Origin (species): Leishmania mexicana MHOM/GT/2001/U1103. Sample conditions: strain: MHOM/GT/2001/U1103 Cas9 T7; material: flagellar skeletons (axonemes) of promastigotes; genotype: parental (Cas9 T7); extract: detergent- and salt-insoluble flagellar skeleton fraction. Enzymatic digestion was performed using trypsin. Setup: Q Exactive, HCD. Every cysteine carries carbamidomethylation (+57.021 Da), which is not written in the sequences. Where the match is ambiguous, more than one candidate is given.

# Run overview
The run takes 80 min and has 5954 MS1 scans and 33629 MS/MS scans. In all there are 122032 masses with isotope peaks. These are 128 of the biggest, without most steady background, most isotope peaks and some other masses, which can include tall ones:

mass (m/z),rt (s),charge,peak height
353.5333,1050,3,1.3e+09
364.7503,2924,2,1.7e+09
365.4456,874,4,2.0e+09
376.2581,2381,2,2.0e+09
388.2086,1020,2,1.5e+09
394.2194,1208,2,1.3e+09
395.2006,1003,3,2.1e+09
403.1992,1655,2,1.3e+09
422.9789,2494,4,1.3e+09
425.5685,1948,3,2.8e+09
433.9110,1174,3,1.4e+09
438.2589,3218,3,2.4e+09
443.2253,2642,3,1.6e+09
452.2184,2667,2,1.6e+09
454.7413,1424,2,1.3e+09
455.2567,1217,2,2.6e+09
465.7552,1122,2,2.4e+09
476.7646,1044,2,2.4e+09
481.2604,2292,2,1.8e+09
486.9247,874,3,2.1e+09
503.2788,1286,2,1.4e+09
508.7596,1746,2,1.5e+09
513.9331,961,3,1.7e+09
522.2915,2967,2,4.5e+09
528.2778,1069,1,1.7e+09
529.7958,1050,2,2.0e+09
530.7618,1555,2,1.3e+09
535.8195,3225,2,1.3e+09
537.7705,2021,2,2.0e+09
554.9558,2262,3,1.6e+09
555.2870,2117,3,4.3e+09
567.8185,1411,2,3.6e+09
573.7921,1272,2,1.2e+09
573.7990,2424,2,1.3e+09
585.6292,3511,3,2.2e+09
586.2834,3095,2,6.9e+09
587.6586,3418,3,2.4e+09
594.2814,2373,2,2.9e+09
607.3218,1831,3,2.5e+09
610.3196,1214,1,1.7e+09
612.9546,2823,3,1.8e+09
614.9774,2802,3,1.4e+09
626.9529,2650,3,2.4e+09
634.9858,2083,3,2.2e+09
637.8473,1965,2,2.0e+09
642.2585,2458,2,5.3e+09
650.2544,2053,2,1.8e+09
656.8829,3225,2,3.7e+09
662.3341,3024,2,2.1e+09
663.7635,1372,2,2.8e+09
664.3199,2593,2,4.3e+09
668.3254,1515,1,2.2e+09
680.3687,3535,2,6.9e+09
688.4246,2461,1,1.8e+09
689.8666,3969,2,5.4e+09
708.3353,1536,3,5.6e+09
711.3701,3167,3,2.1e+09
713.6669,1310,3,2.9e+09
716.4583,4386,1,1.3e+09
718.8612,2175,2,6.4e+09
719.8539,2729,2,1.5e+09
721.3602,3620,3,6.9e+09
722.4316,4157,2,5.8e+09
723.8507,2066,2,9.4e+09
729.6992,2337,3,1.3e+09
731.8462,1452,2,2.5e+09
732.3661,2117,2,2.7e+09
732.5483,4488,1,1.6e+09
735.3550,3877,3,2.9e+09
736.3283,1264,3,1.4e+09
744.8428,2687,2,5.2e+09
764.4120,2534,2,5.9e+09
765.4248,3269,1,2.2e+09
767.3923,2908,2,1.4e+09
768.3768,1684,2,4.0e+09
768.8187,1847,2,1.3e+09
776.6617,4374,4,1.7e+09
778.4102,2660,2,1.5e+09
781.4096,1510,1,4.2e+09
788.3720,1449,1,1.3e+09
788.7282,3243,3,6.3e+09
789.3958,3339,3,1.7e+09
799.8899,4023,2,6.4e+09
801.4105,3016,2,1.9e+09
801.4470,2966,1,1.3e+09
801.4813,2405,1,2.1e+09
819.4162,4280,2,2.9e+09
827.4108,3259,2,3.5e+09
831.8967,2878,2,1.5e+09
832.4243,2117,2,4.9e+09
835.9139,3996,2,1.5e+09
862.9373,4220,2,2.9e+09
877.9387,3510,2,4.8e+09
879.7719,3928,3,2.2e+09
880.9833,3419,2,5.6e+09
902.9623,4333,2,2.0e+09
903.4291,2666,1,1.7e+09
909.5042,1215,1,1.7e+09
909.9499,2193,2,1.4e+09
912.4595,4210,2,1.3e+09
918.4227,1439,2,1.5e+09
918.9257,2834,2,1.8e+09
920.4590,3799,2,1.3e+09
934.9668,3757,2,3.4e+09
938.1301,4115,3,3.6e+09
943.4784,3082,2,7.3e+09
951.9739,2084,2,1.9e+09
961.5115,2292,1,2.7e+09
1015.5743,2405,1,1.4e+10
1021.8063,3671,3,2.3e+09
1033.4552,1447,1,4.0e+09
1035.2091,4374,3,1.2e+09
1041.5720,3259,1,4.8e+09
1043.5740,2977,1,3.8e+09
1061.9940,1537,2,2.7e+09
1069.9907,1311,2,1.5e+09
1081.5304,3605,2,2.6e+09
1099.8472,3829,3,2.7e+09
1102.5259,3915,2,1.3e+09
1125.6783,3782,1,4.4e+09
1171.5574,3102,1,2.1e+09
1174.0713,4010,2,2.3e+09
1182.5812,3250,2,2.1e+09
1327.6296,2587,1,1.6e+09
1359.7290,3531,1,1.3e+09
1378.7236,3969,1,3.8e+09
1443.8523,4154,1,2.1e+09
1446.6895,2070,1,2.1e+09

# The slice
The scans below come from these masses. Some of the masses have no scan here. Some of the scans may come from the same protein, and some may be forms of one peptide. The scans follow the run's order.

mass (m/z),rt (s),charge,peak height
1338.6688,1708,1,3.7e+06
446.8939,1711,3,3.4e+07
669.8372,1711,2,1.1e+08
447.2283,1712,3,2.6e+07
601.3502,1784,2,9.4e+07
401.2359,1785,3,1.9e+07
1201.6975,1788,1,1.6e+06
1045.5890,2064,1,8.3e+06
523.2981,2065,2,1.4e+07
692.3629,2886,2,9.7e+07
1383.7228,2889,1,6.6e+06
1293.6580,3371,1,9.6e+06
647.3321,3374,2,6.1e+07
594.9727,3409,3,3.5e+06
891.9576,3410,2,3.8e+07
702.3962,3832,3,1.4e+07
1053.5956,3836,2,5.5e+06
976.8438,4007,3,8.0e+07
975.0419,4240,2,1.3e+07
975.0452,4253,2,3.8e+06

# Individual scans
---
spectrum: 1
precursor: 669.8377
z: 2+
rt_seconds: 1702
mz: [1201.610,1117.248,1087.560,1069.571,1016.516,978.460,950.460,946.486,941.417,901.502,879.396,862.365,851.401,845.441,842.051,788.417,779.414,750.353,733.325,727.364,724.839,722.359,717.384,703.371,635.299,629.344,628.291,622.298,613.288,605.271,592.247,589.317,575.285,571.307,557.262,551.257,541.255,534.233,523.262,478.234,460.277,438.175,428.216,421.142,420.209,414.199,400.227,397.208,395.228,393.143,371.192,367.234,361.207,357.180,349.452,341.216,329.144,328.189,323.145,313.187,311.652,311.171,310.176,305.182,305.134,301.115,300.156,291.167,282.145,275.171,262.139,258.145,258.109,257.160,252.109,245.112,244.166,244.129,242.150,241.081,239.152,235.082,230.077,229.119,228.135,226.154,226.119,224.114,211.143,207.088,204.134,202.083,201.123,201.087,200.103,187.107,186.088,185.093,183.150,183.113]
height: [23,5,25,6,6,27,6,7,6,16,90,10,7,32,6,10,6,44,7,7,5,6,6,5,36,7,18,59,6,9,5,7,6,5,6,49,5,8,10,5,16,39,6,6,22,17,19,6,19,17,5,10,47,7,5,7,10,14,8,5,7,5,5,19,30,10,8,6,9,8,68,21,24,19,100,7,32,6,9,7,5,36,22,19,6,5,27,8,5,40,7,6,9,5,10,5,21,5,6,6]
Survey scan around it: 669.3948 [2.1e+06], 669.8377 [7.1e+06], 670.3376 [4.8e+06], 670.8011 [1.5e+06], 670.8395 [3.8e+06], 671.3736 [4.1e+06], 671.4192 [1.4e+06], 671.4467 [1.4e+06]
Best match: HNADLAQEVVDK [99%]
From: Sperm-associated antigen 6 (LMXM_20_1400, E9AUS9)
Ions assigned: 252.109 b2, 879.396 b8, 262.139 y2, 622.298 b6, 551.257 b5, 361.207 y3, 750.353 b7, 438.175 b4, 235.082 b2-17, 305.134 b3-18, 978.460 b9, 1087.560 y10, 258.109 internal-QE, 1201.610 y11, 186.088 internal-NA, 229.119 internal-DL, 414.199 internal-NADL, 460.277 y4, 901.502 y8, 328.189 internal-EVV, 200.103 internal-AQ, 329.144 internal-AQE, 788.417 y7, 523.262 a5, 862.365 b8-17, 301.115 internal-NAD, 201.123 internal-DL-28, 605.271 b6-17, 300.156 internal-ADL, 534.233 b5-17, 224.114 a2, 323.145 b3, 589.317 y5, 851.401 a8, 311.652 b6(2+), 733.325 b7-17, 357.180 internal-QEV, 245.112 y2-17, 428.216 internal-DLAQ, 717.384 y6, 244.129 y2-18, 1069.571 y10-18, 722.359 a7, 1016.516 y9, 421.142 b4-17, 371.192 internal-ADLA, 313.187 internal-LAQ, 310.176 internal-EVV-18, 571.307 y5-18

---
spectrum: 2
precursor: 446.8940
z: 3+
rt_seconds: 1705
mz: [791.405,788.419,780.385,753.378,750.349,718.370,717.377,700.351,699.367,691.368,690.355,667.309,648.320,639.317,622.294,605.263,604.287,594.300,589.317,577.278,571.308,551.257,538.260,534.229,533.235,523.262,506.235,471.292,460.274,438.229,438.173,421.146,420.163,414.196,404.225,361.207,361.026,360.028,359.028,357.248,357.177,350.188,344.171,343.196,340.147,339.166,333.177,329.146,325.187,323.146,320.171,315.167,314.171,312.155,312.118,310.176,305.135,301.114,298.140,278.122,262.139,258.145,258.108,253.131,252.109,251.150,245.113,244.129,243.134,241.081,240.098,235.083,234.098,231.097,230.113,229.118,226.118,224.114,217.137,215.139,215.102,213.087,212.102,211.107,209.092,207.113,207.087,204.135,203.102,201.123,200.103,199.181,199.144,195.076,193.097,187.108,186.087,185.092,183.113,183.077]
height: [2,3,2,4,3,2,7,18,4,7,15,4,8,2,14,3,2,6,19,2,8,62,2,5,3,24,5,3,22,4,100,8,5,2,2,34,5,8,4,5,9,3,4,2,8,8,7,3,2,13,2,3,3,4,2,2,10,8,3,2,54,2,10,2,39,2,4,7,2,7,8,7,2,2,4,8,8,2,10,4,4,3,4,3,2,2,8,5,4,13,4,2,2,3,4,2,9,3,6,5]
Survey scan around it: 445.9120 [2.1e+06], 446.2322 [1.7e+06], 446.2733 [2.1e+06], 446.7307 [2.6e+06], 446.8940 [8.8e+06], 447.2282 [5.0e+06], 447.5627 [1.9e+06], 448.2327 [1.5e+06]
Same neutral mass as scan 1, in a different charge state and at about the same time. Recurring here: that scan's b6, b7, y2, y3, y4, y5, y6 and y7.
Best match: HNADLAQEVVDK [99%]
From: Sperm-associated antigen 6 (LMXM_20_1400, E9AUS9)
Ions assigned: 438.173 b4, 551.257 b5, 262.139 y2, 252.109 b2, 361.207 y3, 523.262 a5, 460.274 y4, 589.317 y5, 700.351 y6-17, 622.294 b6, 323.146 b3, 201.123 internal-DL-28, 305.135 b3-18, 258.108 internal-QE, 186.087 internal-NA, 357.177 internal-QEV, 421.146 b4-17, 339.166 internal-QEV-18, 301.114 internal-NAD, 571.308 y5-18, 229.118 internal-DL, 240.098 internal-QE-18, 244.129 y2-18, 235.083 b2-17, 717.377 y6, 594.300 a6, 534.229 b5-17, 420.163 b4-18, 200.103 internal-AQ, 245.113 y2-17, 699.367 y6-18, 230.113 internal-QE-28, 215.102 internal-VD, 350.188 y6-18(2+), 750.349 b7, 329.146 internal-AQE, 788.419 y7, 605.263 b6-17, 314.171 internal-VVD, 414.196 internal-NADL, 343.196 y3-18, 224.114 a2, 199.144 internal-VV, 234.098 b2-18, 604.287 b6-18, 187.108 internal-VD-28

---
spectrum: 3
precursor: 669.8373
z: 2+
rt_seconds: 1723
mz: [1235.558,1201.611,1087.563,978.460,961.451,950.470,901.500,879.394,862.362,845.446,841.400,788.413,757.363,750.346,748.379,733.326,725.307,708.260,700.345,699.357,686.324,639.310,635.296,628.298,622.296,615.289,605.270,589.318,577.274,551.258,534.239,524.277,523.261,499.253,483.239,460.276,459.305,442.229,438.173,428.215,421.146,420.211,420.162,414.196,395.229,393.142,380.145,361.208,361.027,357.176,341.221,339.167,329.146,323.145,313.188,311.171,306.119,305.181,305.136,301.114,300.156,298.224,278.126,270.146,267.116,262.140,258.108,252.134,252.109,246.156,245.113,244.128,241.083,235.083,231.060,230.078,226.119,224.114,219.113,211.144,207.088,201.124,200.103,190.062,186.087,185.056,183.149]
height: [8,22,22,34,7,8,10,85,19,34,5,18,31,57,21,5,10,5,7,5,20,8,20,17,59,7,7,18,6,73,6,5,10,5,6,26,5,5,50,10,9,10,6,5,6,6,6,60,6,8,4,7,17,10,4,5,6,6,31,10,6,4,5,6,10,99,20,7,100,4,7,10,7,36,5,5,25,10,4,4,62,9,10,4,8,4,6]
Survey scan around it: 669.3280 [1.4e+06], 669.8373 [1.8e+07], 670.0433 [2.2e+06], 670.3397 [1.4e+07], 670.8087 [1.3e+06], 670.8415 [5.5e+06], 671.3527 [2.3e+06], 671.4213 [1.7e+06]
The same neutral mass as scan 2, in a different charge state and at about the same time. The peaks in common include scan 2's b5, b6, b7, y2, y3, y4, y5 and y7.
Best match: HNADLAQEVVDK [99%]
From: Sperm-associated antigen 6 (LMXM_20_1400, E9AUS9)
Ions assigned: 252.109 b2, 262.140 y2, 879.394 b8, 551.258 b5, 361.208 y3, 622.296 b6, 750.346 b7, 438.173 b4, 235.083 b2-17, 978.460 b9, 305.136 b3-18, 460.276 y4, 1087.563 y10, 1201.611 y11, 258.108 internal-QE, 862.362 b8-17, 589.318 y5, 788.413 y7, 329.146 internal-AQE, 224.114 a2, 428.215 internal-DLAQ, 523.261 a5, 901.500 y8, 200.103 internal-AQ, 323.145 b3, 301.114 internal-NAD, 244.128 y2-18, 421.146 b4-17, 186.087 internal-NA, 950.470 a9, 357.176 internal-QEV, 605.270 b6-17, 339.167 internal-QEV-18, 245.113 y2-17, 700.345 y6-17, 300.156 internal-ADL, 306.119 b3-17, 420.162 b4-18, 442.229 internal-LAQE, 414.196 internal-NADL, 733.326 b7-17, 313.188 internal-LAQ

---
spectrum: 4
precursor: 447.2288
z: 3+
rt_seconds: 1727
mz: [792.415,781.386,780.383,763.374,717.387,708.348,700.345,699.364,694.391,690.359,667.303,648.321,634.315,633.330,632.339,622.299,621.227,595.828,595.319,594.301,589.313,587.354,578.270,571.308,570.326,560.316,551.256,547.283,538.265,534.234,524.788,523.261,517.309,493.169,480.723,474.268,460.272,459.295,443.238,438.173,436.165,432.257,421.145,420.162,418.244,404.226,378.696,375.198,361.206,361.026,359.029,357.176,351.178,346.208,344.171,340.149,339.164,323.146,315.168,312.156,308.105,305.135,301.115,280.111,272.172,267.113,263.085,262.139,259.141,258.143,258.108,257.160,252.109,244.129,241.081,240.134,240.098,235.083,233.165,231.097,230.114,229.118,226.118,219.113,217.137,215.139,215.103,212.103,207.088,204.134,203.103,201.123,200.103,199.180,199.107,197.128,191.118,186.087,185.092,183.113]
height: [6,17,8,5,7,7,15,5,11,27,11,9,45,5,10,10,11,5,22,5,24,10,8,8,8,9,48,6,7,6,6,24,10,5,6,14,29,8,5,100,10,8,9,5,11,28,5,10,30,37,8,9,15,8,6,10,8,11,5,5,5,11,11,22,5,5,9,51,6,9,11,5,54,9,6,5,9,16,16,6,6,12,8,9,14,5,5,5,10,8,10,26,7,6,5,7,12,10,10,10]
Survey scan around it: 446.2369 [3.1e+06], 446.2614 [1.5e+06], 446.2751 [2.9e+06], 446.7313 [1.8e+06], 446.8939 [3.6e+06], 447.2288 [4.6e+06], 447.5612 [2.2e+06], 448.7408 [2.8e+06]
Best match: HNADLAQEVVDK as its M+1 isotope [99%]
From: Sperm-associated antigen 6 (LMXM_20_1400, E9AUS9)
Ions assigned: 438.173 b4, 252.109 b2, 262.139 y2, 551.256 b5, 361.206 y3, 460.272 y4, 589.313 y5, 523.261 a5, 235.083 b2-17, 700.345 y6-17, 323.146 b3, 305.135 b3-18, 301.115 internal-NAD, 622.299 b6, 357.176 internal-QEV, 421.145 b4-17, 244.129 y2-18, 339.164 internal-QEV-18, 571.308 y5-18, 717.387 y6, 534.234 b5-17, 480.723 b9-18(2+), 420.162 b4-18, 699.364 y6-18, 594.301 a6

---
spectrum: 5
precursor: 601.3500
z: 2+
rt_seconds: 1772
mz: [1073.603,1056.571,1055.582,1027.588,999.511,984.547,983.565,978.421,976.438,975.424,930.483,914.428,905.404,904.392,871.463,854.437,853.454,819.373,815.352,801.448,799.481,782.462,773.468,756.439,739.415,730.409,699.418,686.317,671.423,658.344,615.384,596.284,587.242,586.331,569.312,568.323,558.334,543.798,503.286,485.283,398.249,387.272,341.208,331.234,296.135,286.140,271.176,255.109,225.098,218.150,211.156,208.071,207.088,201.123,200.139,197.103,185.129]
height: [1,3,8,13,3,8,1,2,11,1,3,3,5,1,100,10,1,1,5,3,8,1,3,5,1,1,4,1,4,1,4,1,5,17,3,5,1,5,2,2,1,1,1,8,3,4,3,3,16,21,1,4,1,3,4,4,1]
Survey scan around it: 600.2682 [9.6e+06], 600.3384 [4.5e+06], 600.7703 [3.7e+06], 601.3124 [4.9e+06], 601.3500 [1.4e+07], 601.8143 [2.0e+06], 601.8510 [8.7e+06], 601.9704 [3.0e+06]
Best match: RVAASTLGDIAK [99%]
From: Sperm-associated antigen 6 (LMXM_20_1400, E9AUS9)
Ions assigned: 871.463 b9, 218.150 y2, 586.331 b6, 1027.588 y11-18, 854.437 b9-17, 984.547 b10, 1055.582 b11, 331.234 y3, 756.439 b8, 568.323 b6-18, 699.418 b7, 200.139 y2-18, 286.140 internal-LGD, 671.423 a7, 201.123 y2-17, 485.283 b5, 503.286 y5, 341.208 b7-18(2+), 739.415 b8-17, 558.334 a6, 853.454 b9-18, 185.129 internal-IA, 398.249 b4

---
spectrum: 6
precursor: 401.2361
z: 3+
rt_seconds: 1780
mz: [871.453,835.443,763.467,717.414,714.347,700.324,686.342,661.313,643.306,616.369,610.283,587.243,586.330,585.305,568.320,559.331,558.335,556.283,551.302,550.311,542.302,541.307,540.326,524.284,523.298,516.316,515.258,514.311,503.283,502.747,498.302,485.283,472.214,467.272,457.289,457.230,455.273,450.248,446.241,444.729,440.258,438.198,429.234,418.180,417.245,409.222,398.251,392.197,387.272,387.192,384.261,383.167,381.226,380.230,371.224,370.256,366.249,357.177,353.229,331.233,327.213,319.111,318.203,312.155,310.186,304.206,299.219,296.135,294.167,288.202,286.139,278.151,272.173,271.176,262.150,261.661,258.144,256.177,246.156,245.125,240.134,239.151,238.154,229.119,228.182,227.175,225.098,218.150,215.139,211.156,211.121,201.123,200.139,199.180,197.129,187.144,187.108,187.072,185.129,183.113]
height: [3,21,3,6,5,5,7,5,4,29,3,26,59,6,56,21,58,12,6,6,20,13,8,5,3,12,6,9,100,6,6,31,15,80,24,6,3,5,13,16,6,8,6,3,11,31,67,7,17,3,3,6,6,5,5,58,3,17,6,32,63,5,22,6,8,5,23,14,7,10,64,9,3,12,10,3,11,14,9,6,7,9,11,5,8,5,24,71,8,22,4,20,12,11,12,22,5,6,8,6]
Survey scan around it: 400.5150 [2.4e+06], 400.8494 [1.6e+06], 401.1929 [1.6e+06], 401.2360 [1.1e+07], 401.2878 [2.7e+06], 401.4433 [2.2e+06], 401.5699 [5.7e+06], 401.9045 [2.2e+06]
The same neutral mass as scan 5, at another charge and at about the same time. Recurring here: that scan's b4, b5, b6, y2, y3 and y5.
Best match: RVAASTLGDIAK [99%]
From: Sperm-associated antigen 6 (LMXM_20_1400, E9AUS9)
Ions assigned: 503.283 y5, 467.272 b5-18, 218.150 y2, 398.251 b4, 286.139 internal-LGD, 327.213 b3, 586.330 b6, 370.256 a4, 558.335 a6, 568.320 b6-18, 331.233 y3, 485.283 b5, 616.369 y6, 457.289 a5, 299.219 a3, 187.144 internal-TL-28, 201.123 y2-17, 357.177 internal-GDIA, 256.177 b2, 197.129 internal-TL-18, 200.139 y2-18, 239.151 b2-17, 215.139 internal-TL, 185.129 internal-IA, 228.182 a2, 310.186 b3-17, 381.226 b4-17, 429.234 y4-17, 717.414 y7, 229.119 internal-DI, 523.298 y11(2+)

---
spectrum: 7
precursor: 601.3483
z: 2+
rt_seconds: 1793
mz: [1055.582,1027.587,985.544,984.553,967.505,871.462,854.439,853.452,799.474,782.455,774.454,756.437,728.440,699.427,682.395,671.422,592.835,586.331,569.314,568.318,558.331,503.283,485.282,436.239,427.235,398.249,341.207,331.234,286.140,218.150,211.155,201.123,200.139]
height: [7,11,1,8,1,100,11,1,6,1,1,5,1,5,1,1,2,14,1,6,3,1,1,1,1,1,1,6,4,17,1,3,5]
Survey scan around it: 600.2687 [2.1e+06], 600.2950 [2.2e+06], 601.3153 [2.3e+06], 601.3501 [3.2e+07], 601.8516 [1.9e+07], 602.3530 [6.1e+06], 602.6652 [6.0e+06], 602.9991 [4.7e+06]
Same precursor as scan 5 and at about the same time. Recurring here: that scan's b6, b8, b9, b10, b11, y2, y3 and y5.
Best match: RVAASTLGDIAK [99%]
From: Sperm-associated antigen 6 (LMXM_20_1400, E9AUS9)
Ions assigned: 871.462 b9, 218.150 y2, 586.331 b6, 1027.587 y11-18, 854.439 b9-17, 984.553 b10, 1055.582 b11, 568.318 b6-18, 331.234 y3, 756.437 b8, 200.139 y2-18, 286.140 internal-LGD, 201.123 y2-17, 558.331 a6, 592.835 parent-17(2+), 341.207 b7-18(2+), 436.239 b9(2+), 503.283 y5, 728.440 a8, 398.249 b4, 853.452 b9-18, 485.282 b5, 682.395 b7-17, 427.235 b9-18(2+)

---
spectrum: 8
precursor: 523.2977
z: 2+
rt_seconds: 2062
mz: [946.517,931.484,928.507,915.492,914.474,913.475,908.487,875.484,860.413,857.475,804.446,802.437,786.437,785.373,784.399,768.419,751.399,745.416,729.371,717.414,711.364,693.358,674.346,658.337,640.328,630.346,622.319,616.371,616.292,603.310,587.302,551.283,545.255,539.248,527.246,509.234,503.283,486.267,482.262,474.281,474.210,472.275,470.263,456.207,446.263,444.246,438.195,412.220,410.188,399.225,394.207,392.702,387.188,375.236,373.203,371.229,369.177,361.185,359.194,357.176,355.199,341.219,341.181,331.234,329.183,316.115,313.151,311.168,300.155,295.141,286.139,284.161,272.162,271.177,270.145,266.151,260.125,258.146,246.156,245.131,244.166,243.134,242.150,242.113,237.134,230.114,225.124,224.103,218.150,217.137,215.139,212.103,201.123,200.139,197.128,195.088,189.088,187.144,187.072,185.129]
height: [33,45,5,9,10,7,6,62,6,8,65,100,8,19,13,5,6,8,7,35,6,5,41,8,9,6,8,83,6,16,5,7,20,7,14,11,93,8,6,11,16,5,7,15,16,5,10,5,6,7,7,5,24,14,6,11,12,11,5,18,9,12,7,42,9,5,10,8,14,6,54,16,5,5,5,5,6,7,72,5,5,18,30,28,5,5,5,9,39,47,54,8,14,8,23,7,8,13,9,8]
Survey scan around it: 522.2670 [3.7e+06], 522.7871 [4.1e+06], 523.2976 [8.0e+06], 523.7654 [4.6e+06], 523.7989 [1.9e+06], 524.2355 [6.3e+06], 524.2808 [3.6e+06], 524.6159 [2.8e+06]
Compared with scan 7, the neutral mass is about 156.10 Da lighter. The peaks in common include scan 7's y2, y3 and y5. Moved by the same mass: scan 7's b4 to 242.150 (b3 here), b5 to 329.183 (b4 here).
Best match: VAASTLGDIAK [99%]
From: Sperm-associated antigen 6 (LMXM_20_1400, E9AUS9)
Ions assigned: 503.283 y5, 616.371 y6, 804.446 y8, 875.484 y9, 286.139 internal-LGD, 331.234 y3, 218.150 y2, 717.414 y7, 946.517 y10, 242.150 b3, 242.113 internal-AST-18, 387.188 internal-TLGD, 357.176 internal-GDIA, 446.263 y4, 300.155 internal-DIA, 201.123 y2-17, 329.183 b4, 311.168 b4-18, 857.475 y9-18, 200.139 y2-18, 786.437 y8-18, 212.103 internal-AAS-18, 399.225 internal-LGDI, 260.125 internal-AST, 272.162 internal-TLG, 230.114 internal-AAS, 928.507 y10-18, 359.194 internal-STLG, 412.220 b5-18
Likely interfering peptide: MLQAELDAR, 2+, precursor 523.77. Ions: 245.131 b2, 246.156 y2, 361.185 y3, 603.310 y5, 674.346 y6, 915.492 y8

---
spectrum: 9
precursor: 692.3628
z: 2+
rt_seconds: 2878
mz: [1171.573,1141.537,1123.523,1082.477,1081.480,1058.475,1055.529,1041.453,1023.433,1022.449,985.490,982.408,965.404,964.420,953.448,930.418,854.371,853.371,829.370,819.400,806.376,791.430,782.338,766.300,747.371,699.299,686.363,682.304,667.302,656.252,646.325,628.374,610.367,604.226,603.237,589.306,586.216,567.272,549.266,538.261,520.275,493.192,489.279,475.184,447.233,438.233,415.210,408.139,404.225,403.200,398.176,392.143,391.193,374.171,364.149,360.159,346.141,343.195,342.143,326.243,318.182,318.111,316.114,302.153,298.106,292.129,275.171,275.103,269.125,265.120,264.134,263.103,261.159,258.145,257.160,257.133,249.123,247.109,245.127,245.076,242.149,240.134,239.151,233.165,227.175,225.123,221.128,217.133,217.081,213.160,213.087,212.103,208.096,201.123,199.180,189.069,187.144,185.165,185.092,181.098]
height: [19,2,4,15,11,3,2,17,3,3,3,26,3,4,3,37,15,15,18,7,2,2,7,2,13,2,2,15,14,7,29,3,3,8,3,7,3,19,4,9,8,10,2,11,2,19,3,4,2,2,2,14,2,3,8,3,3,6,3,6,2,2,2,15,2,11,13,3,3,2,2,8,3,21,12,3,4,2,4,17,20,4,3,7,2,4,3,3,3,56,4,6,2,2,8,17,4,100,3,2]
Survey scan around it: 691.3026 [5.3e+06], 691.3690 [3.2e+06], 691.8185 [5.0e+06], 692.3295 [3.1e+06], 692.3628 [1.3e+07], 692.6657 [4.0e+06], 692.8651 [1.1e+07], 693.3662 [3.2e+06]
Best match: VILQTFDEYQK [99%]
From: Sperm-associated antigen 6 (LMXM_20_1400, E9AUS9)
Ions assigned: 185.165 a2, 213.160 b2, 930.418 y7, 258.145 y2-17, 242.149 internal-LQ, 567.272 y4, 438.233 y3, 829.370 y6, 245.076 internal-DE, 1041.453 y8-17, 682.304 y5, 392.143 internal-FDE, 275.171 y2, 257.160 y2-18, 292.129 internal-YQ, 493.192 internal-TFDE, 364.149 internal-TFD, 199.180 internal-IL-28, 263.103 internal-FD, 326.243 b3, 343.195 internal-LQT, 408.139 internal-DEY, 249.123 internal-TF, 549.266 y4-18, 221.128 internal-TF-28, 346.141 internal-TFD-18, 1058.475 y8, 217.081 internal-DE-28, 227.175 internal-IL, 264.134 internal-YQ-28

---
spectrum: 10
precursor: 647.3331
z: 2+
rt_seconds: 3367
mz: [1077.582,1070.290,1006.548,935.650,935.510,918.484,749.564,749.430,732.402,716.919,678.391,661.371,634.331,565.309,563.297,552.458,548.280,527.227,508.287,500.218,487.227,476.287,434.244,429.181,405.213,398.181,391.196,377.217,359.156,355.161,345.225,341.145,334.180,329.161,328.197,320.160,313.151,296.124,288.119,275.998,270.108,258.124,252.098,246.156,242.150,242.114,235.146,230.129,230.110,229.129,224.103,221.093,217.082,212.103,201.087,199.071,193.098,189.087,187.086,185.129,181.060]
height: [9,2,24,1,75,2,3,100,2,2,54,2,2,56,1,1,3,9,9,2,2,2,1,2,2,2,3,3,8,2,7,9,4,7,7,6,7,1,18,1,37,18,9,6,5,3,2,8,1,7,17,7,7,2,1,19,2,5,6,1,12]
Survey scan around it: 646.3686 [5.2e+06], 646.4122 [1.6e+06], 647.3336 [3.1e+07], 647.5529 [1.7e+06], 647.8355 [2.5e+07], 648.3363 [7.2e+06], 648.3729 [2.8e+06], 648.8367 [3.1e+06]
Best match: ESAAWALGYVAR [99%]
From: Sperm-associated antigen 6 (LMXM_20_1400, E9AUS9)
Ions assigned: 749.430 y7, 935.510 y8, 565.309 y5, 678.391 y6, 270.108 b3-18, 1006.548 y9, 199.071 b2-18, 288.119 b3, 258.124 internal-AW, 508.287 y4, 341.145 b4-18, 1077.582 y10, 527.227 b5-18, 359.156 b4, 230.129 internal-AW-28, 328.197 y3-17, 229.129 y2-17, 329.161 internal-AAW, 217.082 b2, 221.093 internal-GY, 345.225 y3, 320.160 internal-GYV, 246.156 y2, 242.150 internal-ALG, 189.087 a2, 548.280 y5-17, 391.196 internal-GYVA, 732.402 y7-17, 918.484 y8-17, 405.213 internal-ALGY, 193.098 internal-GY-28, 661.371 y6-17, 185.129 internal-AL

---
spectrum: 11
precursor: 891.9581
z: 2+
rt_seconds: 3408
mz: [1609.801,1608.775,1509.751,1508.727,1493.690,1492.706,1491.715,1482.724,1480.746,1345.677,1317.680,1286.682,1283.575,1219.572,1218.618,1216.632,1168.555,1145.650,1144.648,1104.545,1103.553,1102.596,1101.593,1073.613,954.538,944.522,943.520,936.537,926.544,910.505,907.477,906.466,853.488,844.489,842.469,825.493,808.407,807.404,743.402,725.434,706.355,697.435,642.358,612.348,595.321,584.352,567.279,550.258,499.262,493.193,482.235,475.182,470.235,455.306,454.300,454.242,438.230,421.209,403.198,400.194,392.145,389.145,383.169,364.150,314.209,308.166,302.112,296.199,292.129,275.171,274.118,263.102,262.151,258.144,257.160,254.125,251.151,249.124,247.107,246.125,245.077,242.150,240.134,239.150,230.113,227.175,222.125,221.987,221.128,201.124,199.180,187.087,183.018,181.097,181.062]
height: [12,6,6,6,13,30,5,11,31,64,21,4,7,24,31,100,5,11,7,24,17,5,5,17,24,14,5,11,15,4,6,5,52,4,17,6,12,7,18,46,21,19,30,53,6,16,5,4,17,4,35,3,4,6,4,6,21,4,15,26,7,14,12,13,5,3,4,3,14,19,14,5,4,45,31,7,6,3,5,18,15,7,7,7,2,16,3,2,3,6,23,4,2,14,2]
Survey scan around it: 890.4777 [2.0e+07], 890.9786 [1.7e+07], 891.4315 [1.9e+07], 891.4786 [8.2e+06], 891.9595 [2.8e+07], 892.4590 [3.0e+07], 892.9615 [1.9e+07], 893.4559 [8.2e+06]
Against scan 9, the neutral mass is about 399.19 Da heavier. The peaks in common include that scan's y2, y3 and y4. Shifted by that mass: scan 9's b2 to 612.348 (b5 here), b3 to 725.434 (b6 here).
Best match: [Acetyl]-SNRVILQTFDEYQK [99%]
From: Sperm-associated antigen 6 (LMXM_20_1400, E9AUS9)
Ions assigned: 1216.632 b10, 1345.677 b11, 612.348 b5, 853.488 b7, 725.434 b6, 258.144 y2-17, 482.235 b4-17, 1480.746 a12, 257.160 y2-18, 400.194 b3, 954.538 b8, 1317.680 a11, 438.230 y3, 275.171 y2, 697.435 a6, 1073.613 a9, 499.262 b4, 584.352 a5, 926.544 a8, 245.077 internal-DE, 292.129 internal-YQ, 364.150 internal-TFD, 383.169 b3-17, 936.537 b8-18, 242.150 internal-LQ, 392.145 internal-FDE, 1508.727 b12, 595.321 b5-17, 825.493 a7, 1491.715 b12-17, 567.279 y4, 263.102 internal-FD, 1102.596 b9 isotope, 1101.593 b9, 454.300 internal-VILQ, 421.209 y3-17, 550.258 y4-17, 493.193 internal-TFDE, 221.128 internal-TF-28, 249.124 internal-TF, 230.113 internal-QT
Likely interfering peptide: ILSWDCTVTPM[Oxidation]SLSR, 2+, precursor 891.43. Ions: 227.175 b2, 262.151 y2, 314.209 b3, 706.355 y6, 807.404 y7, 906.466 y8

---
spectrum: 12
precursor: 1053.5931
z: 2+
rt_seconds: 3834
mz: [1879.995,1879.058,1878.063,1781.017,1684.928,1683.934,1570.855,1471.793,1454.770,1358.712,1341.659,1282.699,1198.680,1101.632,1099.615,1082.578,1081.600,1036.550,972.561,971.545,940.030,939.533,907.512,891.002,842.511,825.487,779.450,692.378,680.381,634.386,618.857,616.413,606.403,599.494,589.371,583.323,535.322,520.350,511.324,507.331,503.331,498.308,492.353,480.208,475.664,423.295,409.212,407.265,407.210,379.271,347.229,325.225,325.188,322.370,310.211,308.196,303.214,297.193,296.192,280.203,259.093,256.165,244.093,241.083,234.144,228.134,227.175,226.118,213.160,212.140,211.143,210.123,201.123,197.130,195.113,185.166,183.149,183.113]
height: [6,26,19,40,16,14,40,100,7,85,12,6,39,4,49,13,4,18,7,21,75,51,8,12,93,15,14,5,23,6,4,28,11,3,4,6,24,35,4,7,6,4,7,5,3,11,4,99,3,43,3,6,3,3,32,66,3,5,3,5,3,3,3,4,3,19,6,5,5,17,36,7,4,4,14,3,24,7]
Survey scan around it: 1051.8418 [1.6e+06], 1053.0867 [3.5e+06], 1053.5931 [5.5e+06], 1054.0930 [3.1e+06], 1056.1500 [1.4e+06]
Best match: GAVPPLVLCVQEPELSLKR as its M+1 isotope [99%]
From: Sperm-associated antigen 6 (LMXM_20_1400, E9AUS9)
Ions assigned: 1471.793 y12, 407.265 internal-VPPL, 842.511 y7, 1358.712 y11, 940.030 y16(2+) isotope, 308.196 internal-PPL, 939.533 y16(2+), 1099.615 y9, 1781.017 y15, 1570.855 y13, 1198.680 y10, 211.143 internal-PL, 520.350 internal-PPLVL, 310.211 internal-PLV, 616.413 y5, 1879.058 y16 isotope, 183.149 internal-PL-28, 535.322 b6, 680.381 internal-PPLVLC, 971.545 y8, 1878.063 y16, 228.134 b3, 1684.928 y14 isotope, 825.487 y7-17, 1683.934 y14, 195.113 internal-PP, 1082.578 y9-17, 891.002 y15(2+), 1341.659 y11-17, 423.295 internal-PLVL, 907.512 b9, 210.123 b3-18, 1454.770 y12-17, 183.113 internal-LS-18, 507.331 a6, 503.331 y4, 634.386 b7, 297.193 a4, 213.160 internal-LV, 197.130 internal-VP, 1081.600 y9-18, 201.123 internal-LS, 325.188 b4, 303.214 y2, 185.166 internal-LV-28

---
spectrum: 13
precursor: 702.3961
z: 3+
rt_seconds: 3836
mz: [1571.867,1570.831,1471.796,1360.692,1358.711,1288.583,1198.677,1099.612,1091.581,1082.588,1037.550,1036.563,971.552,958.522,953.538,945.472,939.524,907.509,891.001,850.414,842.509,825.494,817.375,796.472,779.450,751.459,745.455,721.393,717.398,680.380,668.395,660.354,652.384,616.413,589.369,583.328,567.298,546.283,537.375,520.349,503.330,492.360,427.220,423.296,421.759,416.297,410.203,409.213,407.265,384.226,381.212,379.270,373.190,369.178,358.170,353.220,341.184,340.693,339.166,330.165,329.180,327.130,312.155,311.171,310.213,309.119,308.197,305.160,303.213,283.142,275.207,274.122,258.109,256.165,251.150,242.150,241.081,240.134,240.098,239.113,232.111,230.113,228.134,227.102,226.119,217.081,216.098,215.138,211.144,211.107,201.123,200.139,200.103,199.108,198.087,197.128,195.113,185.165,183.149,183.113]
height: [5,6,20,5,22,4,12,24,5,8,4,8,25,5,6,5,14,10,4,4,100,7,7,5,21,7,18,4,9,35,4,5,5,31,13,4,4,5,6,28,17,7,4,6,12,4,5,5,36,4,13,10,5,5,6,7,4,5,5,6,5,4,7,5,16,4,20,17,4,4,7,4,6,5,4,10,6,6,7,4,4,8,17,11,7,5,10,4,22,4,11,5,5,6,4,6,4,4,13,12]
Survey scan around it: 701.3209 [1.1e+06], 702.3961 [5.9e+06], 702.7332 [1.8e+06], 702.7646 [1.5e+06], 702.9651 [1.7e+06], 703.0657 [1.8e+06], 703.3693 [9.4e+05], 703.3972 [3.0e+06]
Best match: GAVPPLVLCVQEPELSLKR [99%]
From: Sperm-associated antigen 6 (LMXM_20_1400, E9AUS9)
Ions assigned: 842.509 y7, 407.265 internal-VPPL, 680.380 internal-PPLVLC, 616.413 y5, 520.349 internal-PPLVL, 971.552 y8, 1099.612 y9, 1358.711 y11, 308.197 internal-PPL, 1471.796 y12, 745.455 y6, 228.134 b3, 503.330 y4, 310.213 internal-PLV, 939.524 y16(2+), 1198.677 y10, 421.759 y7(2+), 907.509 b9, 1082.588 y9-17, 312.155 internal-ELS-18, 423.296 internal-PLVL, 330.165 internal-ELS, 953.538 y8-18, 200.139 a3, 373.190 internal-VLC, 416.297 y3, 583.328 internal-PLVLC, 303.213 y2, 668.395 internal-PELSLK, 891.001 y15(2+), 427.220 internal-PELS

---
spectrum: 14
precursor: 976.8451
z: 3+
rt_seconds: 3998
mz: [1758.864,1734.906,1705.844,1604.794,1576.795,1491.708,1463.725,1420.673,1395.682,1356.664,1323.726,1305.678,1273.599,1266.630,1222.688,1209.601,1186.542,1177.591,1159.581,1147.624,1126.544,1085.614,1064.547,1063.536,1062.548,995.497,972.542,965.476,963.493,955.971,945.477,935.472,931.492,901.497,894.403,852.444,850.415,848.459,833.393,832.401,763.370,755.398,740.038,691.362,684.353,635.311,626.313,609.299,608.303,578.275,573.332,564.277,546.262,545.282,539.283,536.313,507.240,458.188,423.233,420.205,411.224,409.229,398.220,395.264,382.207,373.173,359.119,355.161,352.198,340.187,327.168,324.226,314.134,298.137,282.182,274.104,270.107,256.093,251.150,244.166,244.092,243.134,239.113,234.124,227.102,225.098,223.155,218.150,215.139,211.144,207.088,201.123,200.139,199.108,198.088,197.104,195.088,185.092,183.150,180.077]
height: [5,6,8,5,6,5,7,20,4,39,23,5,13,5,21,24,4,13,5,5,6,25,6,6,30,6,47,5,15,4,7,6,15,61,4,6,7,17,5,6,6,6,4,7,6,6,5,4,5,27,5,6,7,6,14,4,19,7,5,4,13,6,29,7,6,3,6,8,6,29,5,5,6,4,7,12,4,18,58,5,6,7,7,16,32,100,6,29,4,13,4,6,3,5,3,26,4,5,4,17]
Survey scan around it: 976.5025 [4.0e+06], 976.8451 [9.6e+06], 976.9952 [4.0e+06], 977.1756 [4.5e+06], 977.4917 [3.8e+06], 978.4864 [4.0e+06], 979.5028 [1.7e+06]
Best match: HSPELAQSIVDQDAITHLAPLIASSDAK as its M+1 isotope [99%]
From: Sperm-associated antigen 6 (LMXM_20_1400, E9AUS9)
Ions assigned: 225.098 b2, 901.497 y9, 251.150 internal-HL, 972.542 y10, 227.102 internal-PE, 1062.548 b10, 340.187 internal-PEL, 218.150 y2, 578.275 y6, 197.104 a2, 1085.614 y11, 1323.726 y13, 1222.688 y12, 1420.673 b13, 507.240 y5, 256.093 internal-SDA-18, 963.493 b9, 539.283 internal-PELAQ, 1177.591 b11, 411.224 internal-PELA, 211.144 internal-PL, 274.104 internal-SDA, 1705.844 b16, 850.415 b8, 282.182 internal-LAP, 945.477 b9-18, 395.264 internal-LAPL, 546.262 b5-18, 243.134 internal-EL, 239.113 internal-TH, 458.188 internal-VDQD, 691.362 y7, 244.092 internal-DQ, 1576.795 a15, 352.198 internal-ITH, 223.155 internal-HL-28, 635.311 b6, 763.370 b7, 359.119 internal-DQD, 314.134 internal-SPE, 564.277 b5, 201.123 y2-17, 832.401 b8-18, 324.226 internal-PLI, 1604.794 b15, 199.108 internal-PE-28, 833.393 b8-17, 1491.708 b14, 626.313 internal-PELAQS, 185.092 internal-SP, 423.233 internal-AITH, 1159.581 b11-18, 183.150 internal-PL-28, 420.205 y4, 207.088 b2-18, 215.139 internal-IT, 200.139 y2-18

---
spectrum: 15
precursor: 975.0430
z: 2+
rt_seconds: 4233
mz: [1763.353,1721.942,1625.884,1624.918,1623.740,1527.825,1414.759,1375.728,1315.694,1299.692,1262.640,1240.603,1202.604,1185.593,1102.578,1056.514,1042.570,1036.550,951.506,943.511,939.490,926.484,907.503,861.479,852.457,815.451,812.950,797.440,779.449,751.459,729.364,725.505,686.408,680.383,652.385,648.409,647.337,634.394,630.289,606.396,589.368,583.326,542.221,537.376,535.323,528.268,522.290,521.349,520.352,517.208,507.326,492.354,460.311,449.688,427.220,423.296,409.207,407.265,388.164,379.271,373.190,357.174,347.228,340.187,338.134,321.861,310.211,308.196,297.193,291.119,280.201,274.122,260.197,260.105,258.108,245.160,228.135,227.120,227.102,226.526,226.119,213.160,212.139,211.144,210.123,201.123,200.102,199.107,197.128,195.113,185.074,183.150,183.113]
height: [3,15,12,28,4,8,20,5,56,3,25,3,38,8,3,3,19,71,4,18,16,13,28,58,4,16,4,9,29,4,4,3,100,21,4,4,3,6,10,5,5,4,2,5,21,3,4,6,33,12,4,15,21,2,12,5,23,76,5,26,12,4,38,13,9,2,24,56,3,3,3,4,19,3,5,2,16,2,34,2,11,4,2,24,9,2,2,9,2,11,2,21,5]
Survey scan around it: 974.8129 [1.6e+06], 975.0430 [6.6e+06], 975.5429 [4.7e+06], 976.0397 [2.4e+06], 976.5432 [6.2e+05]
Compared with scan 13, the neutral mass is about 156.10 Da lighter. The peaks in common include that scan's b3 and b9. Moved by the same mass: that scan's y3 to 260.197 (y2 here), y4 to 347.228 (y3 here), y5 to 460.311 (y4 here), y7 to 686.408 (y6 here), y8 to 815.451 (y7 here).
Best match: GAVPPLVLCVQEPELSLK [99%]
From: Sperm-associated antigen 6 (LMXM_20_1400, E9AUS9)
Ions assigned: 686.408 y6, 407.265 internal-VPPL, 861.479 y15(2+), 308.196 internal-PPL, 1315.694 y11, 347.228 y3, 1202.604 y10, 227.102 internal-EP, 520.352 internal-PPLVL, 1624.918 y14, 907.503 b9, 310.211 internal-PLV, 211.144 internal-PL, 535.323 b6, 183.150 internal-PL-28, 460.311 y4, 680.383 internal-PPLVLC, 1414.759 y12, 260.197 y2, 1042.570 y9, 943.511 y8, 815.451 y7, 228.135 b3, 1721.942 y15, 340.187 internal-PEL, 926.484 y8-17, 517.208 internal-CVQE, 427.220 internal-PELS, 373.190 internal-VLC, 195.113 internal-PP, 210.123 b3-18, 797.440 y7-18, 199.107 internal-EP-28, 1527.825 y13, 1185.593 y10-17, 634.394 b7, 606.396 a7, 183.113 internal-LS-18, 423.296 internal-PLVL, 388.164 internal-CVQ, 258.108 internal-QE, 213.160 internal-LV, 274.122 internal-LC, 812.950 y14(2+), 357.174 internal-VQE, 583.326 internal-PLVLC, 507.326 a6, 260.105 internal-CV, 197.128 internal-VP, 201.123 internal-LS

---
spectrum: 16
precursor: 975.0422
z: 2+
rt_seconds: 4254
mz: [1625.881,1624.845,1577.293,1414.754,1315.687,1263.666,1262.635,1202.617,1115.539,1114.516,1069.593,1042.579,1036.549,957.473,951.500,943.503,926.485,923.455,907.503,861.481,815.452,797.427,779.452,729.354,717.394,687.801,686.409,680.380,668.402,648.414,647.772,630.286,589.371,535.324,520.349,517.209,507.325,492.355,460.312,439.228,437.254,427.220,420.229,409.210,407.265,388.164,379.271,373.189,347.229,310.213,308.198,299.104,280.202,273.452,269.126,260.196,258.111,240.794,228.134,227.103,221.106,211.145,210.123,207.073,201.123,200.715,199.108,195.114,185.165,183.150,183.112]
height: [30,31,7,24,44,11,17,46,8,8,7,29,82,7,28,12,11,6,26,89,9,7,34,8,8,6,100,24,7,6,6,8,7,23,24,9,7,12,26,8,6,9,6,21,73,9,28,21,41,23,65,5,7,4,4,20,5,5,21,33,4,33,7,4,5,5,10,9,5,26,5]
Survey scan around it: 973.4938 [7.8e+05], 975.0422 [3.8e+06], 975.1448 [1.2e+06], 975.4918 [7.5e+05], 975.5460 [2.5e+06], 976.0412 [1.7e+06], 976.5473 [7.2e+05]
Same precursor as scan 15 and at about the same time. Shared peaks include that scan's y6, y7, y8, y9, y10, y11, y12 and y15(2+).
Best match: GAVPPLVLCVQEPELSLK [99%]
From: Sperm-associated antigen 6 (LMXM_20_1400, E9AUS9)
Ions assigned: 686.409 y6, 861.481 y15(2+), 407.265 internal-VPPL, 308.198 internal-PPL, 1202.617 y10, 1315.687 y11, 347.229 y3, 1042.579 y9, 460.312 y4, 907.503 b9, 1414.754 y12, 680.380 internal-PPLVLC, 520.349 internal-PPLVL, 310.213 internal-PLV, 535.324 b6, 228.134 b3, 373.189 internal-VLC, 260.196 y2, 943.503 y8, 1263.666 b12, 926.485 y8-17, 517.209 internal-CVQE, 427.220 internal-PELS, 388.164 internal-CVQ, 815.452 y7, 210.123 b3-18, 507.325 a6, 668.402 y6-18

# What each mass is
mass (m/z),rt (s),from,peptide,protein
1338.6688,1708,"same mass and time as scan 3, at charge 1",HNADLAQEVVDK,Sperm-associated antigen 6 (E9AUS9)
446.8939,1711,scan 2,HNADLAQEVVDK,Sperm-associated antigen 6 (E9AUS9)
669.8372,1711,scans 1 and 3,HNADLAQEVVDK,Sperm-associated antigen 6 (E9AUS9)
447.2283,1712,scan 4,HNADLAQEVVDK as its M+1 isotope,Sperm-associated antigen 6 (E9AUS9)
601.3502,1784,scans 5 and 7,RVAASTLGDIAK,Sperm-associated antigen 6 (E9AUS9)
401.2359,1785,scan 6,RVAASTLGDIAK,Sperm-associated antigen 6 (E9AUS9)
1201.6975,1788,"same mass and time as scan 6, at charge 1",RVAASTLGDIAK,Sperm-associated antigen 6 (E9AUS9)
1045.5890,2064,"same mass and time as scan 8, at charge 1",VAASTLGDIAK,Sperm-associated antigen 6 (E9AUS9)
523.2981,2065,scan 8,VAASTLGDIAK,Sperm-associated antigen 6 (E9AUS9)
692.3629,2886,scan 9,VILQTFDEYQK,Sperm-associated antigen 6 (E9AUS9)
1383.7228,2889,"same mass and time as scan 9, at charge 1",VILQTFDEYQK,Sperm-associated antigen 6 (E9AUS9)
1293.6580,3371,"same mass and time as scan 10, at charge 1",ESAAWALGYVAR,Sperm-associated antigen 6 (E9AUS9)
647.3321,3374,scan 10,ESAAWALGYVAR,Sperm-associated antigen 6 (E9AUS9)
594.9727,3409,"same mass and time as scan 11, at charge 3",[Acetyl]-SNRVILQTFDEYQK,Sperm-associated antigen 6 (E9AUS9)
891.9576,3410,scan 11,[Acetyl]-SNRVILQTFDEYQK,Sperm-associated antigen 6 (E9AUS9)
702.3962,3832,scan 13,GAVPPLVLCVQEPELSLKR,Sperm-associated antigen 6 (E9AUS9)
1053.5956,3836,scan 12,GAVPPLVLCVQEPELSLKR as its M+1 isotope,Sperm-associated antigen 6 (E9AUS9)
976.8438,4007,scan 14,HSPELAQSIVDQDAITHLAPLIASSDAK as its M+1 isotope,Sperm-associated antigen 6 (E9AUS9)
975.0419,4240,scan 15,GAVPPLVLCVQEPELSLK,Sperm-associated antigen 6 (E9AUS9)
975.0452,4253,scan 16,GAVPPLVLCVQEPELSLK,Sperm-associated antigen 6 (E9AUS9)

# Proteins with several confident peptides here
- Scans 1, 2, 3, 4, 5, 6, 7, 8, 9, 10, 11, 12, 13, 14, 15 and 16: 9 peptides of Sperm-associated antigen 6 (LMXM_20_1400, E9AUS9). These scans cover residues 2-15 and 143-224 of its 510 residues.